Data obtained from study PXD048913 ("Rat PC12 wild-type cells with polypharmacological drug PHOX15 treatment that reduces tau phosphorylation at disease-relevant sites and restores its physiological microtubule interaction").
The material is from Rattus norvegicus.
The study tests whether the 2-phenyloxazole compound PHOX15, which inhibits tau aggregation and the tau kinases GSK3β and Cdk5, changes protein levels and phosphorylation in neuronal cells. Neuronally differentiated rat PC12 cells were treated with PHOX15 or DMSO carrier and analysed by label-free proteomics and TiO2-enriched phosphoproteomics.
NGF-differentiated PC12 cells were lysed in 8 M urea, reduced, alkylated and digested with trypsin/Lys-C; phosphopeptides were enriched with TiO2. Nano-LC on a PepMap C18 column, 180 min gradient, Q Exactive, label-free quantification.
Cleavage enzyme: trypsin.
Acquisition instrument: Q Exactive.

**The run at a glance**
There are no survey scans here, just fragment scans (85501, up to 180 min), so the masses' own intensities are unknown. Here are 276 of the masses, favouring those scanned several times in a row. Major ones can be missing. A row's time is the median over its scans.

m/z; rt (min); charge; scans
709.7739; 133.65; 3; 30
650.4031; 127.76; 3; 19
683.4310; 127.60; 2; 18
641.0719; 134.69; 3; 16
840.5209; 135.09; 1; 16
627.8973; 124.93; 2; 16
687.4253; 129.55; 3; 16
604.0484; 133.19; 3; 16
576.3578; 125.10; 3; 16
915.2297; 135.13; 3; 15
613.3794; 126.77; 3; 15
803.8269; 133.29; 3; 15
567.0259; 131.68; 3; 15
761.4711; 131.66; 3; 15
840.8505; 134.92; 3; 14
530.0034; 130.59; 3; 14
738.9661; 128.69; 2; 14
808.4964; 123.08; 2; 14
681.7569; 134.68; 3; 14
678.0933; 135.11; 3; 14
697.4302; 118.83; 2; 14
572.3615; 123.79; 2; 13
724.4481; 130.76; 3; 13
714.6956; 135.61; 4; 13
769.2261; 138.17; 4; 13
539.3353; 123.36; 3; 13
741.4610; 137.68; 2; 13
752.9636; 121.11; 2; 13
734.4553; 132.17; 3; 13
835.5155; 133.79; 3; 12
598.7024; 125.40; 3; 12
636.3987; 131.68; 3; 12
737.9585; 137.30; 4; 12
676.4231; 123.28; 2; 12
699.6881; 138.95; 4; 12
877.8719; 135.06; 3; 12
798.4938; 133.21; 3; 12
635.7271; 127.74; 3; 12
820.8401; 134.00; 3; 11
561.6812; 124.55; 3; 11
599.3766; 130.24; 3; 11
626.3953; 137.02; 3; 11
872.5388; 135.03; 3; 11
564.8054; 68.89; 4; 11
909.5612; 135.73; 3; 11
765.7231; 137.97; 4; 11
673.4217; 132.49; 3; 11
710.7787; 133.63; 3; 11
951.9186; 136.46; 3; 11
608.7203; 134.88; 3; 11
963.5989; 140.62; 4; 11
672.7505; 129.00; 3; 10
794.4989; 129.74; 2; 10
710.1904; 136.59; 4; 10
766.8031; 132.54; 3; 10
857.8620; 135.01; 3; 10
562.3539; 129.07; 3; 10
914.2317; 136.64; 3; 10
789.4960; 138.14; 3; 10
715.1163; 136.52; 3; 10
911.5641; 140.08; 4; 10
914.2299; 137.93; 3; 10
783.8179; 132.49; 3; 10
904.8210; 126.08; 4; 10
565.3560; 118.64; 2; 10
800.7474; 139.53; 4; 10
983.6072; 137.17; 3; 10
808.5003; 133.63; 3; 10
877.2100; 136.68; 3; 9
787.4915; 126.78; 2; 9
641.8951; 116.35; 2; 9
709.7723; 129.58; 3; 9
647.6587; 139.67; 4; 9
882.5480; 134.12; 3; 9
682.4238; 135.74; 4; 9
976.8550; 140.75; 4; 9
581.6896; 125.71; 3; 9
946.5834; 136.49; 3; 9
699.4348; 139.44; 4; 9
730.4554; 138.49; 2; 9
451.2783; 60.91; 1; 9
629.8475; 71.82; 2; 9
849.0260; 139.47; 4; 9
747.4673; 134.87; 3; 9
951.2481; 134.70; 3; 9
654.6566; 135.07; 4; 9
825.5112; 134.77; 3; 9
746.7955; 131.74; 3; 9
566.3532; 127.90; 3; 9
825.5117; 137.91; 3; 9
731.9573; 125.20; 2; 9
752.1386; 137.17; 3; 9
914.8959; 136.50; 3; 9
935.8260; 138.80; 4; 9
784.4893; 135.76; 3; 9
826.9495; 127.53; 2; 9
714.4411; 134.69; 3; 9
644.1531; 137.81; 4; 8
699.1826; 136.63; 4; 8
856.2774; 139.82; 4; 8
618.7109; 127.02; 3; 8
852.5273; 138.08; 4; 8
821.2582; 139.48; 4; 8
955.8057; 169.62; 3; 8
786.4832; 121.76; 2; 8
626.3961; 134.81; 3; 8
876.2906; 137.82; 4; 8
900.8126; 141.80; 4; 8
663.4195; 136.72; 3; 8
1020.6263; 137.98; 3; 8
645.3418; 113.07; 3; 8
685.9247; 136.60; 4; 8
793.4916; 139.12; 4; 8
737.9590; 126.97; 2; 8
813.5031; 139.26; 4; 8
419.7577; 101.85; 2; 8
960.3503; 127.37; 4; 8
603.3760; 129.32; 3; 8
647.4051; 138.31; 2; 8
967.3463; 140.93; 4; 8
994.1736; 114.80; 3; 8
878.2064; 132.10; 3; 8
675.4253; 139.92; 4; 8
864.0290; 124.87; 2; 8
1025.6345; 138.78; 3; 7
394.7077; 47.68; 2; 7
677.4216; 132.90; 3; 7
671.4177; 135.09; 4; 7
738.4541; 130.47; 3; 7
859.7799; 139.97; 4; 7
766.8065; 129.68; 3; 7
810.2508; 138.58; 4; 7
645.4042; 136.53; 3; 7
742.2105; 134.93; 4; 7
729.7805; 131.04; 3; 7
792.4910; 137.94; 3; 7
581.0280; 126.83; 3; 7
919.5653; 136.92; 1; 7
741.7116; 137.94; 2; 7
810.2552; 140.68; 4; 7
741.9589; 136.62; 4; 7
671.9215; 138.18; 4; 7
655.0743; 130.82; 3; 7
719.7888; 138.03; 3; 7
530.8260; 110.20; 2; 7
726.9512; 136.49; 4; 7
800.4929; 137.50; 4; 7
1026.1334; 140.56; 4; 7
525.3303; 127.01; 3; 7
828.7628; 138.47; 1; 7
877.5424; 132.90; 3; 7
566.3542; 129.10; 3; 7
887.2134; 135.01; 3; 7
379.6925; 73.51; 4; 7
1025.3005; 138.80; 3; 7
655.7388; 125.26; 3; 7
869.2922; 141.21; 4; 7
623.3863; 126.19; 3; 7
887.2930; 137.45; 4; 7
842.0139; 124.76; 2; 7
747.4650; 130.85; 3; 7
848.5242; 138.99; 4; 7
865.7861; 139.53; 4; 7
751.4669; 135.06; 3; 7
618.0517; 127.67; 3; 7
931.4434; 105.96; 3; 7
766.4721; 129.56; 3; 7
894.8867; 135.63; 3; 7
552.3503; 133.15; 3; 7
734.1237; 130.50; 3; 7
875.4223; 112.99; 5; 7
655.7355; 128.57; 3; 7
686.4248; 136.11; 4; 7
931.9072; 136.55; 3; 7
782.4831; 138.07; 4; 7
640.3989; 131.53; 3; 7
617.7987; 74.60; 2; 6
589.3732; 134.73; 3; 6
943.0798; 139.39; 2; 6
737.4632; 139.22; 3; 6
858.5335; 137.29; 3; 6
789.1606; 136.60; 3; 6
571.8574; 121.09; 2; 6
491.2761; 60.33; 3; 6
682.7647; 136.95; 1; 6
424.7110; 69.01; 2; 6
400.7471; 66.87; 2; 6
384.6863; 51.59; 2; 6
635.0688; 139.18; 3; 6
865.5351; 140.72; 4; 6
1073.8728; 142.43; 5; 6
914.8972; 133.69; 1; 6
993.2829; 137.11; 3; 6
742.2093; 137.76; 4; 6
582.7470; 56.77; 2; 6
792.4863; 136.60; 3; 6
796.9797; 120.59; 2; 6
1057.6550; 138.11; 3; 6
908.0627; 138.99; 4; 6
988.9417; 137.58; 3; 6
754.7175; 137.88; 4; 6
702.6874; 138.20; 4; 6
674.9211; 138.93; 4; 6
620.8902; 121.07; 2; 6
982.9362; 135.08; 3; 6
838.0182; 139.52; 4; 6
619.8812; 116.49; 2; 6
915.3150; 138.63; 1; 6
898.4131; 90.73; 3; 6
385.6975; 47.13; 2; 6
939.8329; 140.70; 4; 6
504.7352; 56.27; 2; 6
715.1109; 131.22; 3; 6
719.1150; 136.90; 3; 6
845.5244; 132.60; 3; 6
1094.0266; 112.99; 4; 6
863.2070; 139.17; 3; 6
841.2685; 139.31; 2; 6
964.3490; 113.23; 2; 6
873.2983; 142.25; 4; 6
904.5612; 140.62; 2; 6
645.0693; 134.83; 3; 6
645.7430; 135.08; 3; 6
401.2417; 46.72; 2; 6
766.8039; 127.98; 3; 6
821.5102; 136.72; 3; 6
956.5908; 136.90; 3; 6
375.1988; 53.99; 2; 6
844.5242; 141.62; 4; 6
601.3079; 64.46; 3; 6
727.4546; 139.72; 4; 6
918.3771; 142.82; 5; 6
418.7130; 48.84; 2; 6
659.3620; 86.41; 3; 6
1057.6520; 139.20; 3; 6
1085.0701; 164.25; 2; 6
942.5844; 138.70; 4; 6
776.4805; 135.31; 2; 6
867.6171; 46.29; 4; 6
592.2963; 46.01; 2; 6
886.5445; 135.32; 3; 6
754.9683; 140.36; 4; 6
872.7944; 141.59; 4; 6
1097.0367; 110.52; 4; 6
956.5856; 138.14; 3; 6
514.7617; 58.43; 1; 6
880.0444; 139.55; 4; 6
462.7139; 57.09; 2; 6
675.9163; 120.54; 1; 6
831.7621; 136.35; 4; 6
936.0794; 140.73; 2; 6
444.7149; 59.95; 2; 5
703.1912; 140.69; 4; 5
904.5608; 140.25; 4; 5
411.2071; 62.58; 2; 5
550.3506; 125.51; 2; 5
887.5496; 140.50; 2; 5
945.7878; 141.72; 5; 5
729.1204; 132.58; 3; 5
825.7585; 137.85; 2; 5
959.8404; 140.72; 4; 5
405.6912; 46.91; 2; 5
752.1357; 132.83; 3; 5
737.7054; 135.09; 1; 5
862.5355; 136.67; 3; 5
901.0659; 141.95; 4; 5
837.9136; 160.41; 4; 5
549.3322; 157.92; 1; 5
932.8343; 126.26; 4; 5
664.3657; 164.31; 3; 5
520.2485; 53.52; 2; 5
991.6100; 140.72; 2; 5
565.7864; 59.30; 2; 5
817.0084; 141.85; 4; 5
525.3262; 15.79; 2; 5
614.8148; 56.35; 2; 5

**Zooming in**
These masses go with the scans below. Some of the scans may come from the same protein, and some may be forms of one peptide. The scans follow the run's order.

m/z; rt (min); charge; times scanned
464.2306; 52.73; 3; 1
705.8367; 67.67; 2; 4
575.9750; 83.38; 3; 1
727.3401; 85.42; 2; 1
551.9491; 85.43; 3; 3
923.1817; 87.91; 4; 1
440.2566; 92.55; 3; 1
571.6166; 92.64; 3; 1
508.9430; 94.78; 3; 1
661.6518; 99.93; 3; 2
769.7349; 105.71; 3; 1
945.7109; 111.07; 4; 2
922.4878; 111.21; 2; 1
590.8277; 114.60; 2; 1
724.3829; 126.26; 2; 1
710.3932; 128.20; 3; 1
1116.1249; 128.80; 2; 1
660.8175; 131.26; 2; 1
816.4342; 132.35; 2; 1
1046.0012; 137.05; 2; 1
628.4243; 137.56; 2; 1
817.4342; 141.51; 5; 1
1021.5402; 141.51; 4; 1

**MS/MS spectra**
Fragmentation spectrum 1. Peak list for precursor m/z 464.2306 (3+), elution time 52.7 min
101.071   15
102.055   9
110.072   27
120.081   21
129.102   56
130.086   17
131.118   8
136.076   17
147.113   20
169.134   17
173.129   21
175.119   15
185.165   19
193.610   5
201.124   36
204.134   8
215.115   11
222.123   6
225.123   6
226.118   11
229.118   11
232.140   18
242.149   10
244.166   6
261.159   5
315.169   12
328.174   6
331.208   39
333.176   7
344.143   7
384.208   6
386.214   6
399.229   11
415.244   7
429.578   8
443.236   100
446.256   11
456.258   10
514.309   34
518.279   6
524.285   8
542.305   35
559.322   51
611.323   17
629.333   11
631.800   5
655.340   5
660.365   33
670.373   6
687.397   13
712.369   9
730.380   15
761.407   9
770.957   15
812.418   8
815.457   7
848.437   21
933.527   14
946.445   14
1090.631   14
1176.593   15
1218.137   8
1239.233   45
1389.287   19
Fragment matches: 147.113 -> y1 +K, 518.279 -> y4 +LEE, 655.340 -> y5 +H, 328.174 -> y5^2+, 631.800 -> y10^2+, 129.102 -> y1-H2O, 130.086 -> y1-NH3, 226.118 -> b2-H2O, 102.055 -> E immonium, 110.072 -> H immonium, 136.076 -> Y immonium
Best match: KDLDYTHLEEK (prob. 0.90)
From: Early endosome antigen 1 (Eea1, A0A8I6AIN6)
Probably co-isolated: RTQGVSTTDLVGR, charge 3, m/z 463.92; its peaks: 175.119 -> y1, 232.140 -> y2, 331.208 -> y3, 386.214 -> b3, 443.236 -> b4, 542.305 -> b5, 559.322 -> y5, 629.333 -> b6, 660.365 -> y6, 730.380 -> b7

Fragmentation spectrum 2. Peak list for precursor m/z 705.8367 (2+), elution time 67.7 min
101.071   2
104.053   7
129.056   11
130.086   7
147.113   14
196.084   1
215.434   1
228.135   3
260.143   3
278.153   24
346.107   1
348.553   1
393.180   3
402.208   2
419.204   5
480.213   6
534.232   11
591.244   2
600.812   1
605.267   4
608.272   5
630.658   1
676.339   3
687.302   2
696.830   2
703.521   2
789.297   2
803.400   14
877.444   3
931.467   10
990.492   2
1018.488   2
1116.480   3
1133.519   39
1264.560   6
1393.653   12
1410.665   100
Fragment matches: 147.113 -> y1 +K, 278.153 -> y2 +M, 393.180 -> y3 +D, 480.213 -> y4 +S, 608.272 -> y5 +Q, 877.444 -> y8 +AVV, 419.204 -> b3 +RFD, 534.232 -> b4 +D, 605.267 -> b5 +A, 803.400 -> b7 +VV, 402.208 -> b7^2+, 931.467 -> b8 +Q, 1018.488 -> b9 +S, 1133.519 -> b10 +D, 1264.560 -> b11 +M, 130.086 -> y1-NH3, 260.143 -> y2-H2O, 591.244 -> y5-NH3, 687.302 -> b6-NH3, 1116.480 -> b10-NH3, 696.830 -> p-H2O^2+, 1410.665 -> p, 228.135 -> int VQ, 101.071 -> Q immonium, 104.053 -> M immonium
Best match: RFDDAVVQSDMK (prob. 0.99)
From: Heat shock cognate 71 kDa protein (Hspa8, P63018)

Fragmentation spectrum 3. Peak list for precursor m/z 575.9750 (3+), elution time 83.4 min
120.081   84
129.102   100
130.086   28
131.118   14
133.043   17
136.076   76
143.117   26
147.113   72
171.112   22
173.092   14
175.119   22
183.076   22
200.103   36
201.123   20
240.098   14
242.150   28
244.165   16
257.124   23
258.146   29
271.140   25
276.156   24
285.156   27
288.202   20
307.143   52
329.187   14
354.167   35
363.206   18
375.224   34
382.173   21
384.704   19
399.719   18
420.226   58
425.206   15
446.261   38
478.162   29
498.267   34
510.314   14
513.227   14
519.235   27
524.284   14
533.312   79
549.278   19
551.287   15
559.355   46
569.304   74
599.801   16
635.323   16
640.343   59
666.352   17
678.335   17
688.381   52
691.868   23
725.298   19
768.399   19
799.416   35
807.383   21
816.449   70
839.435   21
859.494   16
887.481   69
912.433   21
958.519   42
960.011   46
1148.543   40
Fragment matches: 147.113 -> y1 +K, 276.156 -> y2 +E, 375.224 -> y3 +V, 446.261 -> y4 +A, 688.381 -> y6 +EL, 816.449 -> y7 +Q, 887.481 -> y8 +A, 958.519 -> y9 +A, 242.150 -> b2 +LQ, 498.267 -> b4 +QQ, 569.304 -> b5 +A, 640.343 -> b6 +A, 768.399 -> b7 +Q, 839.435 -> b8 +A, 129.102 -> y1-H2O, 130.086 -> y1-NH3, 258.146 -> y2-H2O, 799.416 -> y7-NH3, 399.719 -> y7-H2O^2+, 551.287 -> b5-H2O, 271.140 -> int QAA
Best match: LQQQAAQAAQELAVEK (prob. 0.99)
From: Early endosome antigen 1 (Eea1, A0A8I6AIN6)

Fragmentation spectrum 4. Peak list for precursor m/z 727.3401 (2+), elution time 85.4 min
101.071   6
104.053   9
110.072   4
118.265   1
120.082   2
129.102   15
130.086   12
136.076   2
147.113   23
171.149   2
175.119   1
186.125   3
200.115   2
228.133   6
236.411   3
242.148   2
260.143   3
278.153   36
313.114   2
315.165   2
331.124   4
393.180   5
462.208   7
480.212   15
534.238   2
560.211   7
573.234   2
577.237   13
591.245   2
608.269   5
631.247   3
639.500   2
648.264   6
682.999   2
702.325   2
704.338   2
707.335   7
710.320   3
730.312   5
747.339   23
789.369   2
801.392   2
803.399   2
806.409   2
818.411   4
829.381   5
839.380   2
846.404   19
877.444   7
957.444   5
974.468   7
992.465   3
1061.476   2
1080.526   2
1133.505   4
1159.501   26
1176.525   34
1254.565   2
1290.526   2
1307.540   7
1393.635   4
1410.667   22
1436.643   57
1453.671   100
Compared with scan 2, this peptide measures about 43.01 Da heavier. Recurring here: that scan's y1, y2, y3, y4, y5 and y8. Moved by the same mass: that scan's b3 to 462.208, b4 to 577.237, b5 to 648.264, b7 to 846.404, b8 to 974.468.
Fragment matches: 147.113 -> y1 +K, 278.153 -> y2 +M, 393.180 -> y3 +D, 480.212 -> y4 +S, 608.269 -> y5 +Q, 707.335 -> y6 +V, 806.409 -> y7 +V, 877.444 -> y8 +A, 992.465 -> y9 +D, 1254.565 -> y11 +FD, 200.115 -> b1 +[Carbamyl]-R, 462.208 -> b3 +FD, 577.237 -> b4 +D, 648.264 -> b5 +A, 747.339 -> b6 +V, 846.404 -> b7 +V, 974.468 -> b8 +Q, 1176.525 -> b10 +SD, 129.102 -> y1-H2O, 130.086 -> y1-NH3, 260.143 -> y2-H2O, 591.245 -> y5-NH3, 789.369 -> y7-NH3, 560.211 -> b4-NH3, 631.247 -> b5-NH3, 730.312 -> b6-NH3, 829.381 -> b7-NH3, 957.444 -> b8-NH3, 1159.501 -> b10-NH3, 1290.526 -> b11-NH3, 818.411 -> a7, 1453.671 -> p, 228.133 -> int VQ, 313.114 -> int QSD-H2O, 315.165 -> int VQS, 331.124 -> int QSD, 101.071 -> Q immonium, 104.053 -> M immonium, 120.082 -> F immonium
Best match: [Carbamyl]-RFDDAVVQSDMK (prob. 0.90)
From: Heat shock cognate 71 kDa protein (Hspa8, P63018)

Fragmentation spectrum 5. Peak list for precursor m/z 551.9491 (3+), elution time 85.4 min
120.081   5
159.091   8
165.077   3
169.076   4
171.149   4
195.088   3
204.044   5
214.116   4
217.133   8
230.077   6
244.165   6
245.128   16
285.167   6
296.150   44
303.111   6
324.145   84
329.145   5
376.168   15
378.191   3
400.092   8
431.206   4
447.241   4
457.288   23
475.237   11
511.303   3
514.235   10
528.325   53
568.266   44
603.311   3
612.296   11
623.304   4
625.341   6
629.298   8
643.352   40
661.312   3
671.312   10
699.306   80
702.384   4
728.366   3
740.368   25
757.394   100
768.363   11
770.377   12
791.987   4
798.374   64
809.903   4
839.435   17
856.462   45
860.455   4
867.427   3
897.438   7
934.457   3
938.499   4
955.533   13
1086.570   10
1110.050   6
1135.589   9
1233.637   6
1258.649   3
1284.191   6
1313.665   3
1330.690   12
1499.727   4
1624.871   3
Fragment matches: 244.165 -> y2 +PK, 457.288 -> y4 +GR, 528.325 -> y5 +A, 643.352 -> y6 +D, 757.394 -> y7 +N, 856.462 -> y8 +V, 955.533 -> y9 +V, 1086.570 -> y10 +M, 1233.637 -> y11 +F, 1330.690 -> y12 +P, 324.145 -> b2 +HW, 568.266 -> b4 +PF, 699.306 -> b5 +M, 798.374 -> b6 +V, 897.438 -> b7 +V, 511.303 -> y5-NH3, 625.341 -> y6-H2O, 740.368 -> y7-NH3, 839.435 -> y8-NH3, 938.499 -> y9-NH3, 1313.665 -> y12-NH3, 296.150 -> a2, 671.312 -> a5, 770.377 -> a6, 214.116 -> int VN, 217.133 -> int PF-CO, 230.077 -> int ND, 245.128 -> int PF, 285.167 -> int AGR, 329.145 -> int VND, 376.168 -> int PFM, 431.206 -> int WPF, 475.237 -> int PFMV, 120.081 -> F immonium, 159.091 -> W immonium
Best match: HWPFMVVNDAGRPK (prob. 0.99)
From: Heat shock cognate 71 kDa protein (Hspa8, P63018)

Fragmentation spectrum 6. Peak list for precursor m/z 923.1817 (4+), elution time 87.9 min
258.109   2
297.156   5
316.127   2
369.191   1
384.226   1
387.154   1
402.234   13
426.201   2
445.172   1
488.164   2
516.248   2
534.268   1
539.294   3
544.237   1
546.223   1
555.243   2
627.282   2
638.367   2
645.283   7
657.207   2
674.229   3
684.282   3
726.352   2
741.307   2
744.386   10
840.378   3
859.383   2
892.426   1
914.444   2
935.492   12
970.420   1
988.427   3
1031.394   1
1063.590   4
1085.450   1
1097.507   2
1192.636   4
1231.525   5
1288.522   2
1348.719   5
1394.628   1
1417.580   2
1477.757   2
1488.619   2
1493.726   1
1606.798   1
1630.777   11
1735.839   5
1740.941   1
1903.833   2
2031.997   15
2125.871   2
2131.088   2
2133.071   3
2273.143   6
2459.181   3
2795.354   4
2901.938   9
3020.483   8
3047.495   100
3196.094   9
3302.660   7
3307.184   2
Fragment matches: 402.234 -> y4, 539.294 -> y5 +H, 638.367 -> y6 +V, 935.492 -> y9 +PAE, 1063.590 -> y10 +K, 1192.636 -> y11 +E, 1348.719 -> y13 +GV, 1477.757 -> y14 +E, 1606.798 -> y15 +E, 1735.839 -> y16 +E, 2031.997 -> y19 +PAQ, 2131.088 -> y20 +V, 2273.143 -> y22 +AA, 2459.181 -> y24 +GE, 516.248 -> b4, 645.283 -> b5 +E, 859.383 -> b7 +VD, 988.427 -> b8 +E, 1231.525 -> b10 +NE, 1288.522 -> b11 +G, 1417.580 -> b12 +E, 1488.619 -> b13 +A, 384.226 -> y4-H2O, 369.191 -> b3-H2O, 627.282 -> b5-H2O, 726.352 -> b6-H2O, 970.420 -> b8-H2O, 1085.450 -> b9-NH3, 258.109 -> int GEA, 297.156 -> int PAQ, 387.154 -> int QEE, 426.201 -> int PAQE, 445.172 -> int WEE, 488.164 -> int DENE, 534.268 -> int PAEVH, 544.237 -> int WEEV, 546.223 -> int TWEE, 555.243 -> int PAQEE, 684.282 -> int PAQEEE
Best match: VTWEEVDENEGEAAVPAQEEEGVEKPAEVHPTGK (prob. 0.99)
From: DDRGK domain-containing protein 1 (Ddrgk1, D3ZAS9)

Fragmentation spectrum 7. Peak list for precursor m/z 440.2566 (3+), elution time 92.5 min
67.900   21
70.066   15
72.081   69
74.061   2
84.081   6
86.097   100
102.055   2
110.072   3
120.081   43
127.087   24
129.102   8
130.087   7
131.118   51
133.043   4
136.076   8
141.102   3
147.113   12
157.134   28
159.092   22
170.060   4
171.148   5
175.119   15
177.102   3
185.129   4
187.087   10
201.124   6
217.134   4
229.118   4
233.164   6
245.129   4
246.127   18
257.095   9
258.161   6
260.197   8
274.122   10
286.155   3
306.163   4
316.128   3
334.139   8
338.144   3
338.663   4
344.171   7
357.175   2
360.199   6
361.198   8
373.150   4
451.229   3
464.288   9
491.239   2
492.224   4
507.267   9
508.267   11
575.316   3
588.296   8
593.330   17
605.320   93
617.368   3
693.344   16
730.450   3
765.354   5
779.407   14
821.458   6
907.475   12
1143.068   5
Fragment matches: 147.113 -> y1 +K, 74.061 -> y1^2+, 260.197 -> y2 +L, 229.118 -> b2 +DL, 821.458 -> b7, 129.102 -> y1-H2O, 130.087 -> y1-NH3, 201.124 -> a2, 72.081 -> V immonium, 84.081 -> K-NH3 immonium, 86.097 -> L/I immonium, 110.072 -> H immonium
Best match: DLRLSVHTHLK (prob. 0.80)
From: WASH complex subunit 4 (Washc4, A0ABK0LHS6), if the peptide is right

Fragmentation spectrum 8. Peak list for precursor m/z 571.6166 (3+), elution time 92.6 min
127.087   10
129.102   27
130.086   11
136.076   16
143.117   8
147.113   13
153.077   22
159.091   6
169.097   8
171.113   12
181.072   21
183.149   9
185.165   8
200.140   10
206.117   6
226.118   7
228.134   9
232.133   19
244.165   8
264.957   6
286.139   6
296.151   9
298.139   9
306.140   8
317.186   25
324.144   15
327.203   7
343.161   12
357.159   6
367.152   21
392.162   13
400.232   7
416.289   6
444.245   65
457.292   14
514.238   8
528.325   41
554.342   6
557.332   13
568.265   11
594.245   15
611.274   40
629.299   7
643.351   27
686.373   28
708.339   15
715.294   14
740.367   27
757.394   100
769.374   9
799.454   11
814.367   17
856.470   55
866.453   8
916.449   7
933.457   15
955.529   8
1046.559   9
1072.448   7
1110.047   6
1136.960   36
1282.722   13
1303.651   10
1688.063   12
Compared with scan 5, this peptide measures about 59.00 Da heavier. Recurring here: that scan's y2, y4, y5, y6, y7, y8 and y9.
Fragment matches: 147.113 -> y1 +K, 244.165 -> y2 +P, 457.292 -> y4 +GR, 528.325 -> y5 +A, 643.351 -> y6 +D, 757.394 -> y7 +N, 856.470 -> y8 +V, 955.529 -> y9 +V, 181.072 -> b1 +[Carbamyl]-H, 367.152 -> b2 +W, 611.274 -> b4 +PF, 306.140 -> b4^2+, 129.102 -> y1-H2O, 130.086 -> y1-NH3, 740.367 -> y7-NH3, 153.077 -> a1, 392.162 -> int PFM[Oxidation], 159.091 -> W immonium
Best match: [Carbamyl]-HWPFM[Oxidation]VVNDAGRPK (prob. 0.90)
From: Heat shock cognate 71 kDa protein (Hspa8, P63018)

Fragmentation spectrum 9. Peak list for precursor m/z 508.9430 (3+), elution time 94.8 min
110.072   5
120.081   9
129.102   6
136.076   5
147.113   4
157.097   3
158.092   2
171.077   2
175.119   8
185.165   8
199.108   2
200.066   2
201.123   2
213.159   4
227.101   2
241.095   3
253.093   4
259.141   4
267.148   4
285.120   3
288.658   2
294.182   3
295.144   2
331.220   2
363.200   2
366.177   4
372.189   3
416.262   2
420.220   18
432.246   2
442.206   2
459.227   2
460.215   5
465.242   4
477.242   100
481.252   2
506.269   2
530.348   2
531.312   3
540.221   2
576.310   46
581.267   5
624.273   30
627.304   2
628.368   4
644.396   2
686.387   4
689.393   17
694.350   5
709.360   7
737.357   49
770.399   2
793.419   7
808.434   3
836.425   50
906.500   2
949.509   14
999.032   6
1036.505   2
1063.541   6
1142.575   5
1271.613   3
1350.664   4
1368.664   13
Fragment matches: 175.119 -> y1 +R, 363.200 -> y3 +ST, 420.220 -> y4 +G, 477.242 -> y5 +G, 576.310 -> y6 +V, 288.658 -> y6^2+, 689.393 -> y7 +L, 372.189 -> b3 +[Carbamyl]-SQI, 624.273 -> b5 +HD, 737.357 -> b6 +I, 836.425 -> b7 +V, 949.509 -> b8 +L, 158.092 -> y1-NH3, 259.141 -> y2-NH3, 459.227 -> y5-H2O, 460.215 -> y5-NH3, 241.095 -> b2-H2O, 709.360 -> a6, 808.434 -> a7, 129.102 -> int VG-CO, 157.097 -> int VG, 185.165 -> int IV-CO, 213.159 -> int IV, 253.093 -> int HD, 366.177 -> int IHD, 465.242 -> int HDIV, 110.072 -> H immonium
Best match: [Carbamyl]-SQIHDIVLVGGSTR (prob. 0.90)
From: Heat shock cognate 71 kDa protein (Hspa8, P63018)

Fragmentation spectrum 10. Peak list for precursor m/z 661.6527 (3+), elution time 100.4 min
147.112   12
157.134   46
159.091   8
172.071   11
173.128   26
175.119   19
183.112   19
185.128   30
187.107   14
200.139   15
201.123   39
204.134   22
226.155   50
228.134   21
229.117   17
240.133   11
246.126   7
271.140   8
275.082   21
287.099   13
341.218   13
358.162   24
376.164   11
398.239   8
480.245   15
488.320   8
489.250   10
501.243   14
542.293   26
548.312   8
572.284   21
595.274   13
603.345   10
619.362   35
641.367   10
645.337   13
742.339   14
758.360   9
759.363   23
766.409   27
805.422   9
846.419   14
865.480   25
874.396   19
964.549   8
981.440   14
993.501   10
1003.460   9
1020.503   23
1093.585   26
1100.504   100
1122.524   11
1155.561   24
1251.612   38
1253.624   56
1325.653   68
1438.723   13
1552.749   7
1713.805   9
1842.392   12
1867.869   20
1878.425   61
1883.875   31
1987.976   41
Fragment matches: 147.112 -> y1 +K, 204.134 -> y2 +G, 480.245 -> y4 +FE, 595.274 -> y5 +D, 742.339 -> y6 +F, 1003.460 -> y8 +NF, 1100.504 -> y9 +P, 1325.653 -> y11 +PK, 1438.723 -> y12 +I, 1883.875 -> y16, 271.140 -> b3 +VGN, 187.107 -> y2-NH3
Best match: VGNC[Carbamidomethyl]NIPKPNFFDFEGK (prob. 0.99)
From: Acyl-CoA-binding domain-containing protein 6 (Acbd6, Q5RJK8)
Probably co-isolated: VEEVVYDLSIR, charge 2, m/z 661.35; its peaks: 175.119 -> y1, 229.117 -> b2, 358.162 -> b3, 488.320 -> y4, 603.345 -> y5, 766.409 -> y6, 865.480 -> y7, 964.549 -> y8, 1093.585 -> y9

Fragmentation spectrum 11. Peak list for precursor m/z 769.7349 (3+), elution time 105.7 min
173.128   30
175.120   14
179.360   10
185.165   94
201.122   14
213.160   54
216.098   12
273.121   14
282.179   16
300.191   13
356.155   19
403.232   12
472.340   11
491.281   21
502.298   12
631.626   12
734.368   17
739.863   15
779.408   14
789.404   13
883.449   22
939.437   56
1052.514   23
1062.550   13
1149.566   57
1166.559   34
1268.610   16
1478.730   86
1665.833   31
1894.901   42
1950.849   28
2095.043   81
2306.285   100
Fragment matches: 491.281 -> y4, 734.368 -> y6 +NE, 1062.550 -> y9 +SQL, 1149.566 -> y10 +S, 1478.730 -> y13 +SEL, 739.863 -> y13^2+, 789.404 -> y14^2+ +V, 883.449 -> y16^2+ +TS, 1894.901 -> y17 +E, 2095.043 -> y19 +SL, 213.160 -> b2 +VL, 300.191 -> b3 +S, 939.437 -> y17-NH3^2+, 282.179 -> b3-H2O, 185.165 -> a2, 173.128 -> int LS-CO, 201.122 -> int LS, 216.098 -> int SQ
Best match: VLSLETSVSELSSQLNESKEK (prob. 0.99)
From: Early endosome antigen 1 (Eea1, A0A8I6AIN6)

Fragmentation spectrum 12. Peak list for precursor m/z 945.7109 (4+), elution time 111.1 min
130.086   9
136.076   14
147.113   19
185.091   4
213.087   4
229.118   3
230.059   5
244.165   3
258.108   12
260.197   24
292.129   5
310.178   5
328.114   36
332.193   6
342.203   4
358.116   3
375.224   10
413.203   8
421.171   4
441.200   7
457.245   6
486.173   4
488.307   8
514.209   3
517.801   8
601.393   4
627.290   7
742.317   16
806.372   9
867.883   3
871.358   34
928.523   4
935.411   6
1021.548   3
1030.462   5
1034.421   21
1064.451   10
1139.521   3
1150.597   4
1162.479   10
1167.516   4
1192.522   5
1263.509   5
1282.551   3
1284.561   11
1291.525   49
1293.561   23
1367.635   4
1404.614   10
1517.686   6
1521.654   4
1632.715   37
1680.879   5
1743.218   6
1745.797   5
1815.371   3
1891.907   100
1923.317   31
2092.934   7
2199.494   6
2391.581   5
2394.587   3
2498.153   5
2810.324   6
Fragment matches: 147.113 -> y1 +K, 332.193 -> y3 +GQ, 928.523 -> y10, 1680.879 -> y17, 1030.462 -> b8, 1167.516 -> b9 +H, 1282.551 -> b10 +D, 130.086 -> y1-NH3, 1139.521 -> a9, 136.076 -> Y immonium
Best match: FFSDRETFHDIAQAASEFPGAQHYVGGNAALIGQK (prob. 0.60)
From: ADP-dependent glucokinase (Adpgk, G3V784), if the peptide is right

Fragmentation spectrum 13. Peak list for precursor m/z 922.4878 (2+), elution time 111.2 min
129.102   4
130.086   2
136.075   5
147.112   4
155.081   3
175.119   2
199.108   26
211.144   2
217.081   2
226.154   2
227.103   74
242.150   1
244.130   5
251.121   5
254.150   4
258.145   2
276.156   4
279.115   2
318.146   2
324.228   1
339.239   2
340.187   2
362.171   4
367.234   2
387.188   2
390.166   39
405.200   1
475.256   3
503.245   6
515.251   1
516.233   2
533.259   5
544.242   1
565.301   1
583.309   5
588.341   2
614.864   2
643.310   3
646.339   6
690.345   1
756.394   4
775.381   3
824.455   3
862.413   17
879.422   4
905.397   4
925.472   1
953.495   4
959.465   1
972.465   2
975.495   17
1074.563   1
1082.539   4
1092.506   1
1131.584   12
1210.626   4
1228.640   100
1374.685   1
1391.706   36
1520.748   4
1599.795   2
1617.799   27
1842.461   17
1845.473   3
Fragment matches: 147.112 -> y1 +K, 276.156 -> y2 +E, 405.200 -> y3 +E, 533.259 -> y4 +Q, 646.339 -> y5 +I, 775.381 -> y6 +E, 862.413 -> y7 +S, 975.495 -> y8 +L, 1074.563 -> y9 +V, 1131.584 -> y10 +G, 1228.640 -> y11 +P, 1391.706 -> y12 +Y, 1520.748 -> y13 +E, 1617.799 -> y14 +P, 324.228 -> b3 +LLP, 129.102 -> y1-H2O, 130.086 -> y1-NH3, 258.145 -> y2-H2O, 387.188 -> y3-H2O, 515.251 -> y4-H2O, 516.233 -> y4-NH3, 1210.626 -> y11-H2O, 1374.685 -> y12-NH3, 1599.795 -> y14-H2O, 155.081 -> int PG, 199.108 -> int PE-CO, 211.144 -> int LP, 217.081 -> int SE, 227.103 -> int PE, 242.150 -> int IQ, 254.150 -> int PGV, 318.146 -> int YPG, 340.187 -> int LPE, 367.234 -> int PGVL, 390.166 -> int PEY, 544.242 -> int PEYPG, 583.309 -> int PGVLSE, 643.310 -> int PEYPGV, 136.075 -> Y immonium
Best match: LLPEYPGVLSEIQEEK (prob. 0.99)
From: Dihydrofolate reductase (Dhfr, Q920D2)

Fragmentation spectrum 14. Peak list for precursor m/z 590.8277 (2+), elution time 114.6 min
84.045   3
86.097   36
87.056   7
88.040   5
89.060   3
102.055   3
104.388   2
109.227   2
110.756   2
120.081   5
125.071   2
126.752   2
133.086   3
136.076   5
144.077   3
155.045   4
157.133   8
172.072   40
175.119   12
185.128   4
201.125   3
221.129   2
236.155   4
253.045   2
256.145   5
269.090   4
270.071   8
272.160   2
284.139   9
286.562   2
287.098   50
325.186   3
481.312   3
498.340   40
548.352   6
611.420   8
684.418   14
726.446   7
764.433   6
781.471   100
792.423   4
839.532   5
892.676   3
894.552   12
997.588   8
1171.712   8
Fragment matches: 175.119 -> y1 +R, 498.340 -> y4 +PLL, 684.418 -> y5 +W, 781.471 -> y6 +P, 894.552 -> y7 +L, 172.072 -> b2 +NG, 287.098 -> b3 +D, 481.312 -> y4-NH3, 155.045 -> b2-NH3, 269.090 -> b3-H2O, 270.071 -> b3-NH3, 87.056 -> a1, 144.077 -> a2, 256.145 -> int PW-CO, 284.139 -> int PW, 86.097 -> L/I immonium, 88.040 -> D immonium
Best match: NGDLPWPLLR (prob. 0.99)
From: Dihydrofolate reductase (Dhfr, Q920D2)

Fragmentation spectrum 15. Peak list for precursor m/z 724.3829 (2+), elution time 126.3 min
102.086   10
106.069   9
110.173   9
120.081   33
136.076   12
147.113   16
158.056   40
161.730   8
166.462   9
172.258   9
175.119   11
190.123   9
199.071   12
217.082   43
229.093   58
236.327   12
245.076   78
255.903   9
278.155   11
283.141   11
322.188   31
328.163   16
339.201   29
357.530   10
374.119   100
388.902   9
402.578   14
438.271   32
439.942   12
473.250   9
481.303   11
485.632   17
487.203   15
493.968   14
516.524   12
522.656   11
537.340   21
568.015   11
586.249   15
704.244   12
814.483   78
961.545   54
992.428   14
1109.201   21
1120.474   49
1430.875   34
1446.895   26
Fragment matches: 147.113 -> y1 +K, 278.155 -> y2 +M, 814.483 -> y7, 961.545 -> y8 +F, 245.076 -> b2 +DE, 374.119 -> b3 +E, 487.203 -> b4 +L, 217.082 -> a2, 339.201 -> int PLQ, 438.271 -> int PLQV, 537.340 -> int PLQVV, 120.081 -> F immonium
Best match: DEELFPLQVVMK (prob. 0.90)
From: WASH complex subunit 4 (Washc4, A0ABK0LHS6)

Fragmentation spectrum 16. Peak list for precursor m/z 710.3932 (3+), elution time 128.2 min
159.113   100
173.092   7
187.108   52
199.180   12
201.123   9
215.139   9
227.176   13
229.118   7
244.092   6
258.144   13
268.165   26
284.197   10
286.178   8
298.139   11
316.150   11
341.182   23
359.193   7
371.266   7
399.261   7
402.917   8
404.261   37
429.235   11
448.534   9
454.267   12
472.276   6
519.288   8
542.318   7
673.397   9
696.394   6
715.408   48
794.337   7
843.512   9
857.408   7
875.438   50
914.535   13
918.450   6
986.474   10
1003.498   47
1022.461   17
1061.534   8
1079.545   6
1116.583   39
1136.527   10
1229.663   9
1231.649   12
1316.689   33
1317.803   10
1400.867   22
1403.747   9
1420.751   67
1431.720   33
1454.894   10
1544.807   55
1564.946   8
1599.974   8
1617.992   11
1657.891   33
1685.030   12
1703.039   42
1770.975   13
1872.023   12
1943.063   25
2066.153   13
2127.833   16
Fragment matches: 404.261 -> y3 +TRK, 519.288 -> y4 +D, 715.408 -> y6 +PV, 875.438 -> y7 +C[Carbamidomethyl], 1003.498 -> y8 +Q, 1116.583 -> y9 +L, 1229.663 -> y10 +L, 1316.689 -> y11 +S, 1431.720 -> y12 +D, 1544.807 -> y13 +L, 1657.891 -> y14 +I, 1770.975 -> y15 +L, 1872.023 -> y16 +T, 1943.063 -> y17 +A, 187.108 -> b2 +SV, 258.144 -> b3 +A, 359.193 -> b4 +T, 472.276 -> b5 +L, 986.474 -> y8-NH3, 341.182 -> b4-H2O, 454.267 -> b5-H2O, 159.113 -> a2, 173.092 -> int AT, 199.180 -> int LI-CO, 201.123 -> int SL, 215.139 -> int TL, 227.176 -> int LI, 229.118 -> int LD, 268.165 -> int ATL-H2O, 286.178 -> int ATL, 298.139 -> int LDS-H2O, 316.150 -> int LDS, 399.261 -> int ATLI, 429.235 -> int ILDS
Best match: SVATLILDSLLQC[Carbamidomethyl]PVDTRK (prob. 0.99)
From: Actin related protein 10 (Actr10, A0A8I6A8R4)

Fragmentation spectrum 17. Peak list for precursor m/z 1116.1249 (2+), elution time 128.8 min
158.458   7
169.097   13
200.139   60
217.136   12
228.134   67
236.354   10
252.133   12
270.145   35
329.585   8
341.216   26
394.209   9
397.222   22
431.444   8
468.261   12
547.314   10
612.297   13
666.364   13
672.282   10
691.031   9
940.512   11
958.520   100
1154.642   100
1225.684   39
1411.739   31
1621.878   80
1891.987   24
Fragment matches: 547.314 -> y5, 958.520 -> y9, 1154.642 -> y11 +PV, 1225.684 -> y12 +A, 1411.739 -> y13 +W, 1621.878 -> y15 +PI, 228.134 -> b2 +NI, 341.216 -> b3 +L, 940.512 -> y9-H2O, 200.139 -> a2, 169.097 -> int PA, 252.133 -> int PAT-H2O, 270.145 -> int PAT, 397.222 -> int PIW, 468.261 -> int PIWA, 612.297 -> int PNLSAE, 666.364 -> int PATPIW
Best match: NILPATPIWAPVPNLSAELSK (prob. 0.90)
From: SEC24 homolog B, COPII coat complex component (Sec24b, A0ABK0LR69)

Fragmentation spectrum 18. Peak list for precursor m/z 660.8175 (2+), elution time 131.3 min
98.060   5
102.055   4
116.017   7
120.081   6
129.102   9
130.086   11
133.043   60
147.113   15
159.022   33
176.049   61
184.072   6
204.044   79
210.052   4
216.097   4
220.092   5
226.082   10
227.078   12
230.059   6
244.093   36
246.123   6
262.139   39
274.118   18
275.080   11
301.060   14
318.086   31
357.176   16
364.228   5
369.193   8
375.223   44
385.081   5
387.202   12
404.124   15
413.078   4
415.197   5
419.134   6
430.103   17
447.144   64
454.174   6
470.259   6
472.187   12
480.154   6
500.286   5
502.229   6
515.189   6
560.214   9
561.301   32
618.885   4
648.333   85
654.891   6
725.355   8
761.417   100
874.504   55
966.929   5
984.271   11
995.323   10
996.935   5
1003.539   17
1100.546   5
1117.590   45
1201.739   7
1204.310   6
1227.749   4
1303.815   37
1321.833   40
Fragment matches: 147.113 -> y1 +K, 262.139 -> y2 +D, 375.223 -> y3 +L, 561.301 -> y4 +W, 648.333 -> y5 +S, 761.417 -> y6 +I, 874.504 -> y7 +I, 1003.539 -> y8 +E, 1117.590 -> y9 +N, 204.044 -> b1 +[Carbamyl]-C[Carbamidomethyl], 318.086 -> b2 +N, 560.214 -> b4 +EI, 129.102 -> y1-H2O, 130.086 -> y1-NH3, 1100.546 -> y9-NH3, 301.060 -> b2-NH3, 430.103 -> b3-NH3, 176.049 -> a1, 419.134 -> a3, 216.097 -> int NE-CO, 226.082 -> int NE-H2O, 244.093 -> int NE, 246.123 -> int SW-CO, 274.118 -> int SW, 357.176 -> int NEI, 369.193 -> int ISW-H2O, 387.202 -> int ISW, 415.197 -> int WLD, 470.259 -> int NEII, 500.286 -> int IISW, 502.229 -> int SWLD, 102.055 -> E immonium, 133.043 -> C(cam) immonium
Best match: [Carbamyl]-C[Carbamidomethyl]NEIISWLDK (prob. 0.90)
From: Heat shock cognate 71 kDa protein (Hspa8, P63018)

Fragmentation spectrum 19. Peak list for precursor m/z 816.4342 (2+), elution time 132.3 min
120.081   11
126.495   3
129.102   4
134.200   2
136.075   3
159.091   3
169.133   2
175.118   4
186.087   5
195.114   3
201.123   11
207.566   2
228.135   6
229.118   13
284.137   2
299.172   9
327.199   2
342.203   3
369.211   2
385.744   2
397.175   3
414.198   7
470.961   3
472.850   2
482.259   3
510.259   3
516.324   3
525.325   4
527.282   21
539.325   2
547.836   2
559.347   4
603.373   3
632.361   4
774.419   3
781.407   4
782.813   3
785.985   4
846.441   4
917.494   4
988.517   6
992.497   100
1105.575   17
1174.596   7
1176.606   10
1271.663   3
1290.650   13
Fragment matches: 175.118 -> y1 +R, 781.407 -> y6, 992.497 -> y8 +PN, 1105.575 -> y9 +L, 1176.606 -> y10 +A, 1290.650 -> y11 +N, 229.118 -> b2 +DL, 342.203 -> b3 +L, 527.282 -> b5 +NA, 632.361 -> y5-H2O, 510.259 -> b5-NH3, 201.123 -> a2, 186.087 -> int NA, 228.135 -> int LN, 299.172 -> int LNA, 120.081 -> F immonium
Best match: DLLNALPNMFINTR (prob. 0.99)
From: SEC24 homolog B, COPII coat complex component (Sec24b, A0ABK0LR69)

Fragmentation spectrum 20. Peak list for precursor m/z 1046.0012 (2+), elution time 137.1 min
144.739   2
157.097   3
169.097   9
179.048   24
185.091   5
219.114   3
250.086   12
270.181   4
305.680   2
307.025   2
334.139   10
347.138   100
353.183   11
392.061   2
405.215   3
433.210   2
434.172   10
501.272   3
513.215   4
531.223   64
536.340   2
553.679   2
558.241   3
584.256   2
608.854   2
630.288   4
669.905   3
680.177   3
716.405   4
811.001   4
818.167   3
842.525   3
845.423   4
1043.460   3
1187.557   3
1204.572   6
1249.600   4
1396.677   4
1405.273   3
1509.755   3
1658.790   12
Fragment matches: 179.048 -> y1 +C[Carbamidomethyl], 250.086 -> y2 +A, 347.138 -> y3 +P, 434.172 -> y4 +S, 531.223 -> y5 +P, 630.288 -> y6 +V, 1658.790 -> y16, 219.114 -> b2 +FA, 334.139 -> b3 +D, 433.210 -> b4 +V, 716.405 -> b7 +LGL, 1204.572 -> b11, 513.215 -> y5-H2O, 405.215 -> a4, 157.097 -> int PS-CO, 169.097 -> int PA, 185.091 -> int PS, 270.181 -> int VLG, 353.183 -> int PSPA
Best match: FADVLGLEEETLGSVPSPAC[Carbamidomethyl] (prob. 0.99)
From: Ubiquitin carboxyl-terminal hydrolase isozyme L1 (Uchl1, Q00981)

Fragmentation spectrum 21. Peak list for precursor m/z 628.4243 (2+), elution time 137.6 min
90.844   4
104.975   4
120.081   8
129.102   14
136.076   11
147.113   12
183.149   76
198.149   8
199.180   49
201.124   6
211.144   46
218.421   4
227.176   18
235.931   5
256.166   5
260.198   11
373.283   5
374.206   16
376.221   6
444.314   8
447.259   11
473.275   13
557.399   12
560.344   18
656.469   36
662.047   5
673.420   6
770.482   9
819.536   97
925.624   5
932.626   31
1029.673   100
Fragment matches: 147.113 -> y1 +K, 260.198 -> y2 +L, 373.283 -> y3 +L, 444.314 -> y4 +A, 557.399 -> y5 +L, 656.469 -> y6 +V, 819.536 -> y7 +Y, 932.626 -> y8 +L, 1029.673 -> y9 +P, 227.176 -> b2 +LL, 129.102 -> y1-H2O, 199.180 -> a2, 183.149 -> int LP-CO, 211.144 -> int LP, 374.206 -> int PLY, 376.221 -> int LYV, 447.259 -> int YVLA, 473.275 -> int PLYV, 136.076 -> Y immonium
Best match: LLPLYVLALLK (prob. 0.99)
From: SEC24 homolog B, COPII coat complex component (Sec24b, A0ABK0LR69)

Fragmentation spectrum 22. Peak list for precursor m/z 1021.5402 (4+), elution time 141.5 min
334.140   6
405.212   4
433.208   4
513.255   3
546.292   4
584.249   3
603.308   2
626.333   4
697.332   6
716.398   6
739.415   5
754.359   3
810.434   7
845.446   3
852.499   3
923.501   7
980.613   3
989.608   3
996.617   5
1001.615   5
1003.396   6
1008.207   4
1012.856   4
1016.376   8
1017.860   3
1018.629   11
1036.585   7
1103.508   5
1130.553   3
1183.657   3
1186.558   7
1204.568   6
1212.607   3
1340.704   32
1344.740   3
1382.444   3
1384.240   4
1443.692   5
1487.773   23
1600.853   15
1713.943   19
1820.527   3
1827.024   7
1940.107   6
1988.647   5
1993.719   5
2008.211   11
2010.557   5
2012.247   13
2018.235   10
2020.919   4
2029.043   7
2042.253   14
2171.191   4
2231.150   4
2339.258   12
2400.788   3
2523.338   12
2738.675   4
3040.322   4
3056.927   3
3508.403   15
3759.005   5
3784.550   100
Relative to scan 20, this peptide measures about 1992.14 Da heavier. Shared peaks include scan 20's b3, b4, b7 and b11. Shifted by that mass: scan 20's y1 to 2171.191 (y18 here), y3 to 2339.258 (y20 here), y5 to 2523.338 (y22 here).
Fragment matches: 1130.553 -> y9, 1340.704 -> y11 +PL, 1487.773 -> y12 +F, 1600.853 -> y13 +L, 1713.943 -> y14 +L, 1827.024 -> y15 +L, 1940.107 -> y16 +L, 2171.191 -> y18 +C[Carbamidomethyl]A, 2339.258 -> y20 +PA, 2523.338 -> y22 +PS, 334.140 -> b3 +FAD, 433.208 -> b4 +V, 546.292 -> b5 +L, 603.308 -> b6 +G, 716.398 -> b7 +L, 845.446 -> b8 +E, 1103.508 -> b10 +EE, 1204.568 -> b11 +T, 1186.558 -> b11-H2O, 1443.692 -> b14-H2O, 405.212 -> a4, 584.249 -> int PSPAC[Carbamidomethyl]A, 626.333 -> int PAC[Carbamidomethyl]ALL
Best match: FADVLGLEEETLGSVPSPAC[Carbamidomethyl]ALLLLFPLTAQHENFRK (prob. 0.99)
From: Ubiquitin carboxyl-terminal hydrolase isozyme L1 (Uchl1, Q00981)

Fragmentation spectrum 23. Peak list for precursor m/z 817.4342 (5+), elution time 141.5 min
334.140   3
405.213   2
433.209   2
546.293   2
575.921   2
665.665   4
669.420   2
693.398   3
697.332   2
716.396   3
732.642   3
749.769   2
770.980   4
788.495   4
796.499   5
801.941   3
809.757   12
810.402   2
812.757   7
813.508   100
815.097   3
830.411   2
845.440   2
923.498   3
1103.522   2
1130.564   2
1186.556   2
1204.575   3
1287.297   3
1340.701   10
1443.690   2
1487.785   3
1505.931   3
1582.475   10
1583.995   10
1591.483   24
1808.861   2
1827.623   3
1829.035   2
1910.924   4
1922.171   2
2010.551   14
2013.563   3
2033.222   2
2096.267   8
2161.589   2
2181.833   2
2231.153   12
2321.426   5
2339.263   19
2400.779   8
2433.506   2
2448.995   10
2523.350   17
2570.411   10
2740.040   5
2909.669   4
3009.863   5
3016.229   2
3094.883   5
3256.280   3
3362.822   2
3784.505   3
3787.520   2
Same neutral mass as scan 22, at another charge and at about the same time. The peaks in common include scan 22's b8, b10, b11, y9, y11, y12, y20 and y22.
Fragment matches: 830.411 -> y6, 1130.564 -> y9 +TAQ, 1340.701 -> y11 +PL, 1487.785 -> y12 +F, 2339.263 -> y20, 2523.350 -> y22 +PS, 334.140 -> b3 +FAD, 433.209 -> b4 +V, 546.293 -> b5 +L, 716.396 -> b7 +GL, 845.440 -> b8 +E, 1103.522 -> b10 +EE, 1204.575 -> b11 +T, 1186.556 -> b11-H2O, 1443.690 -> b14-H2O, 405.213 -> a4
Best match: FADVLGLEEETLGSVPSPAC[Carbamidomethyl]ALLLLFPLTAQHENFRK (prob. 0.90)
From: Ubiquitin carboxyl-terminal hydrolase isozyme L1 (Uchl1, Q00981)

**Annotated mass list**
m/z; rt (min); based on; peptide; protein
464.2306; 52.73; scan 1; KDLDYTHLEEK; Eea1
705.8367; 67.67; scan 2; RFDDAVVQSDMK; Hspa8
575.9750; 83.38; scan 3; LQQQAAQAAQELAVEK; Eea1
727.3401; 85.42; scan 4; [Carbamyl]-RFDDAVVQSDMK; Hspa8
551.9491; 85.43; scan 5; HWPFMVVNDAGRPK; Hspa8
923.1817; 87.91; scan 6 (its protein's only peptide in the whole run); VTWEEVDENEGEAAVPAQEEEGVEKPAEVHPTGK; Ddrgk1 (rests on one peptide)
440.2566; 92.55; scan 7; DLRLSVHTHLK (uncertain); Washc4, if the peptide is right
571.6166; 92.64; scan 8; [Carbamyl]-HWPFM[Oxidation]VVNDAGRPK; Hspa8
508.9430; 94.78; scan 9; [Carbamyl]-SQIHDIVLVGGSTR; Hspa8
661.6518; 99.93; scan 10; VGNC[Carbamidomethyl]NIPKPNFFDFEGK; Acbd6
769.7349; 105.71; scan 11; VLSLETSVSELSSQLNESKEK; Eea1
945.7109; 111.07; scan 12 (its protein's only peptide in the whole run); FFSDRETFHDIAQAASEFPGAQHYVGGNAALIGQK (uncertain); Adpgk, if the peptide is right (rests on one peptide)
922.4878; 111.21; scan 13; LLPEYPGVLSEIQEEK; Dhfr
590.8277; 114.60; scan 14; NGDLPWPLLR; Dhfr
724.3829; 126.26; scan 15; DEELFPLQVVMK; Washc4
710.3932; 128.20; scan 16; SVATLILDSLLQC[Carbamidomethyl]PVDTRK; Actr10
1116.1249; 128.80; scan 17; NILPATPIWAPVPNLSAELSK; Sec24b
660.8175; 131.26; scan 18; [Carbamyl]-C[Carbamidomethyl]NEIISWLDK; Hspa8
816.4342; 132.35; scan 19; DLLNALPNMFINTR; Sec24b
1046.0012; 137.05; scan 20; FADVLGLEEETLGSVPSPAC[Carbamidomethyl]; Uchl1
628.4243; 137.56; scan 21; LLPLYVLALLK; Sec24b
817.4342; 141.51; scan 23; FADVLGLEEETLGSVPSPAC[Carbamidomethyl]ALLLLFPLTAQHENFRK; Uchl1
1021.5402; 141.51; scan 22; FADVLGLEEETLGSVPSPAC[Carbamidomethyl]ALLLLFPLTAQHENFRK; Uchl1

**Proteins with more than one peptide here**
- Scans 1, 3 and 11: 3 peptides of Early endosome antigen 1 (Eea1, A0A8I6AIN6). These scans cover residues 461-471, 763-783 and 1143-1158 of its 1558 residues.
- Scans 2, 4, 5, 8, 9 and 18: 4 peptides of Heat shock cognate 71 kDa protein (Hspa8, P63018). These scans cover residues 77-102, 329-342 and 574-583 of its 646 residues.
- Scans 13 and 14: 2 peptides of Dihydrofolate reductase (Dhfr, Q920D2). These scans cover residues 20-29 and 159-174 of its 187 residues.
- Scans 17, 19 and 21: 3 peptides of SEC24 homolog B, COPII coat complex component (Sec24b, A0ABK0LR69). These scans cover residues 548-568, 787-800 and 1089-1099 of its 1284 residues.
- Scans 20, 22 and 23: 2 peptides of Ubiquitin carboxyl-terminal hydrolase isozyme L1 (Uchl1, Q00981). These scans cover residues 28-64 of its 223 residues.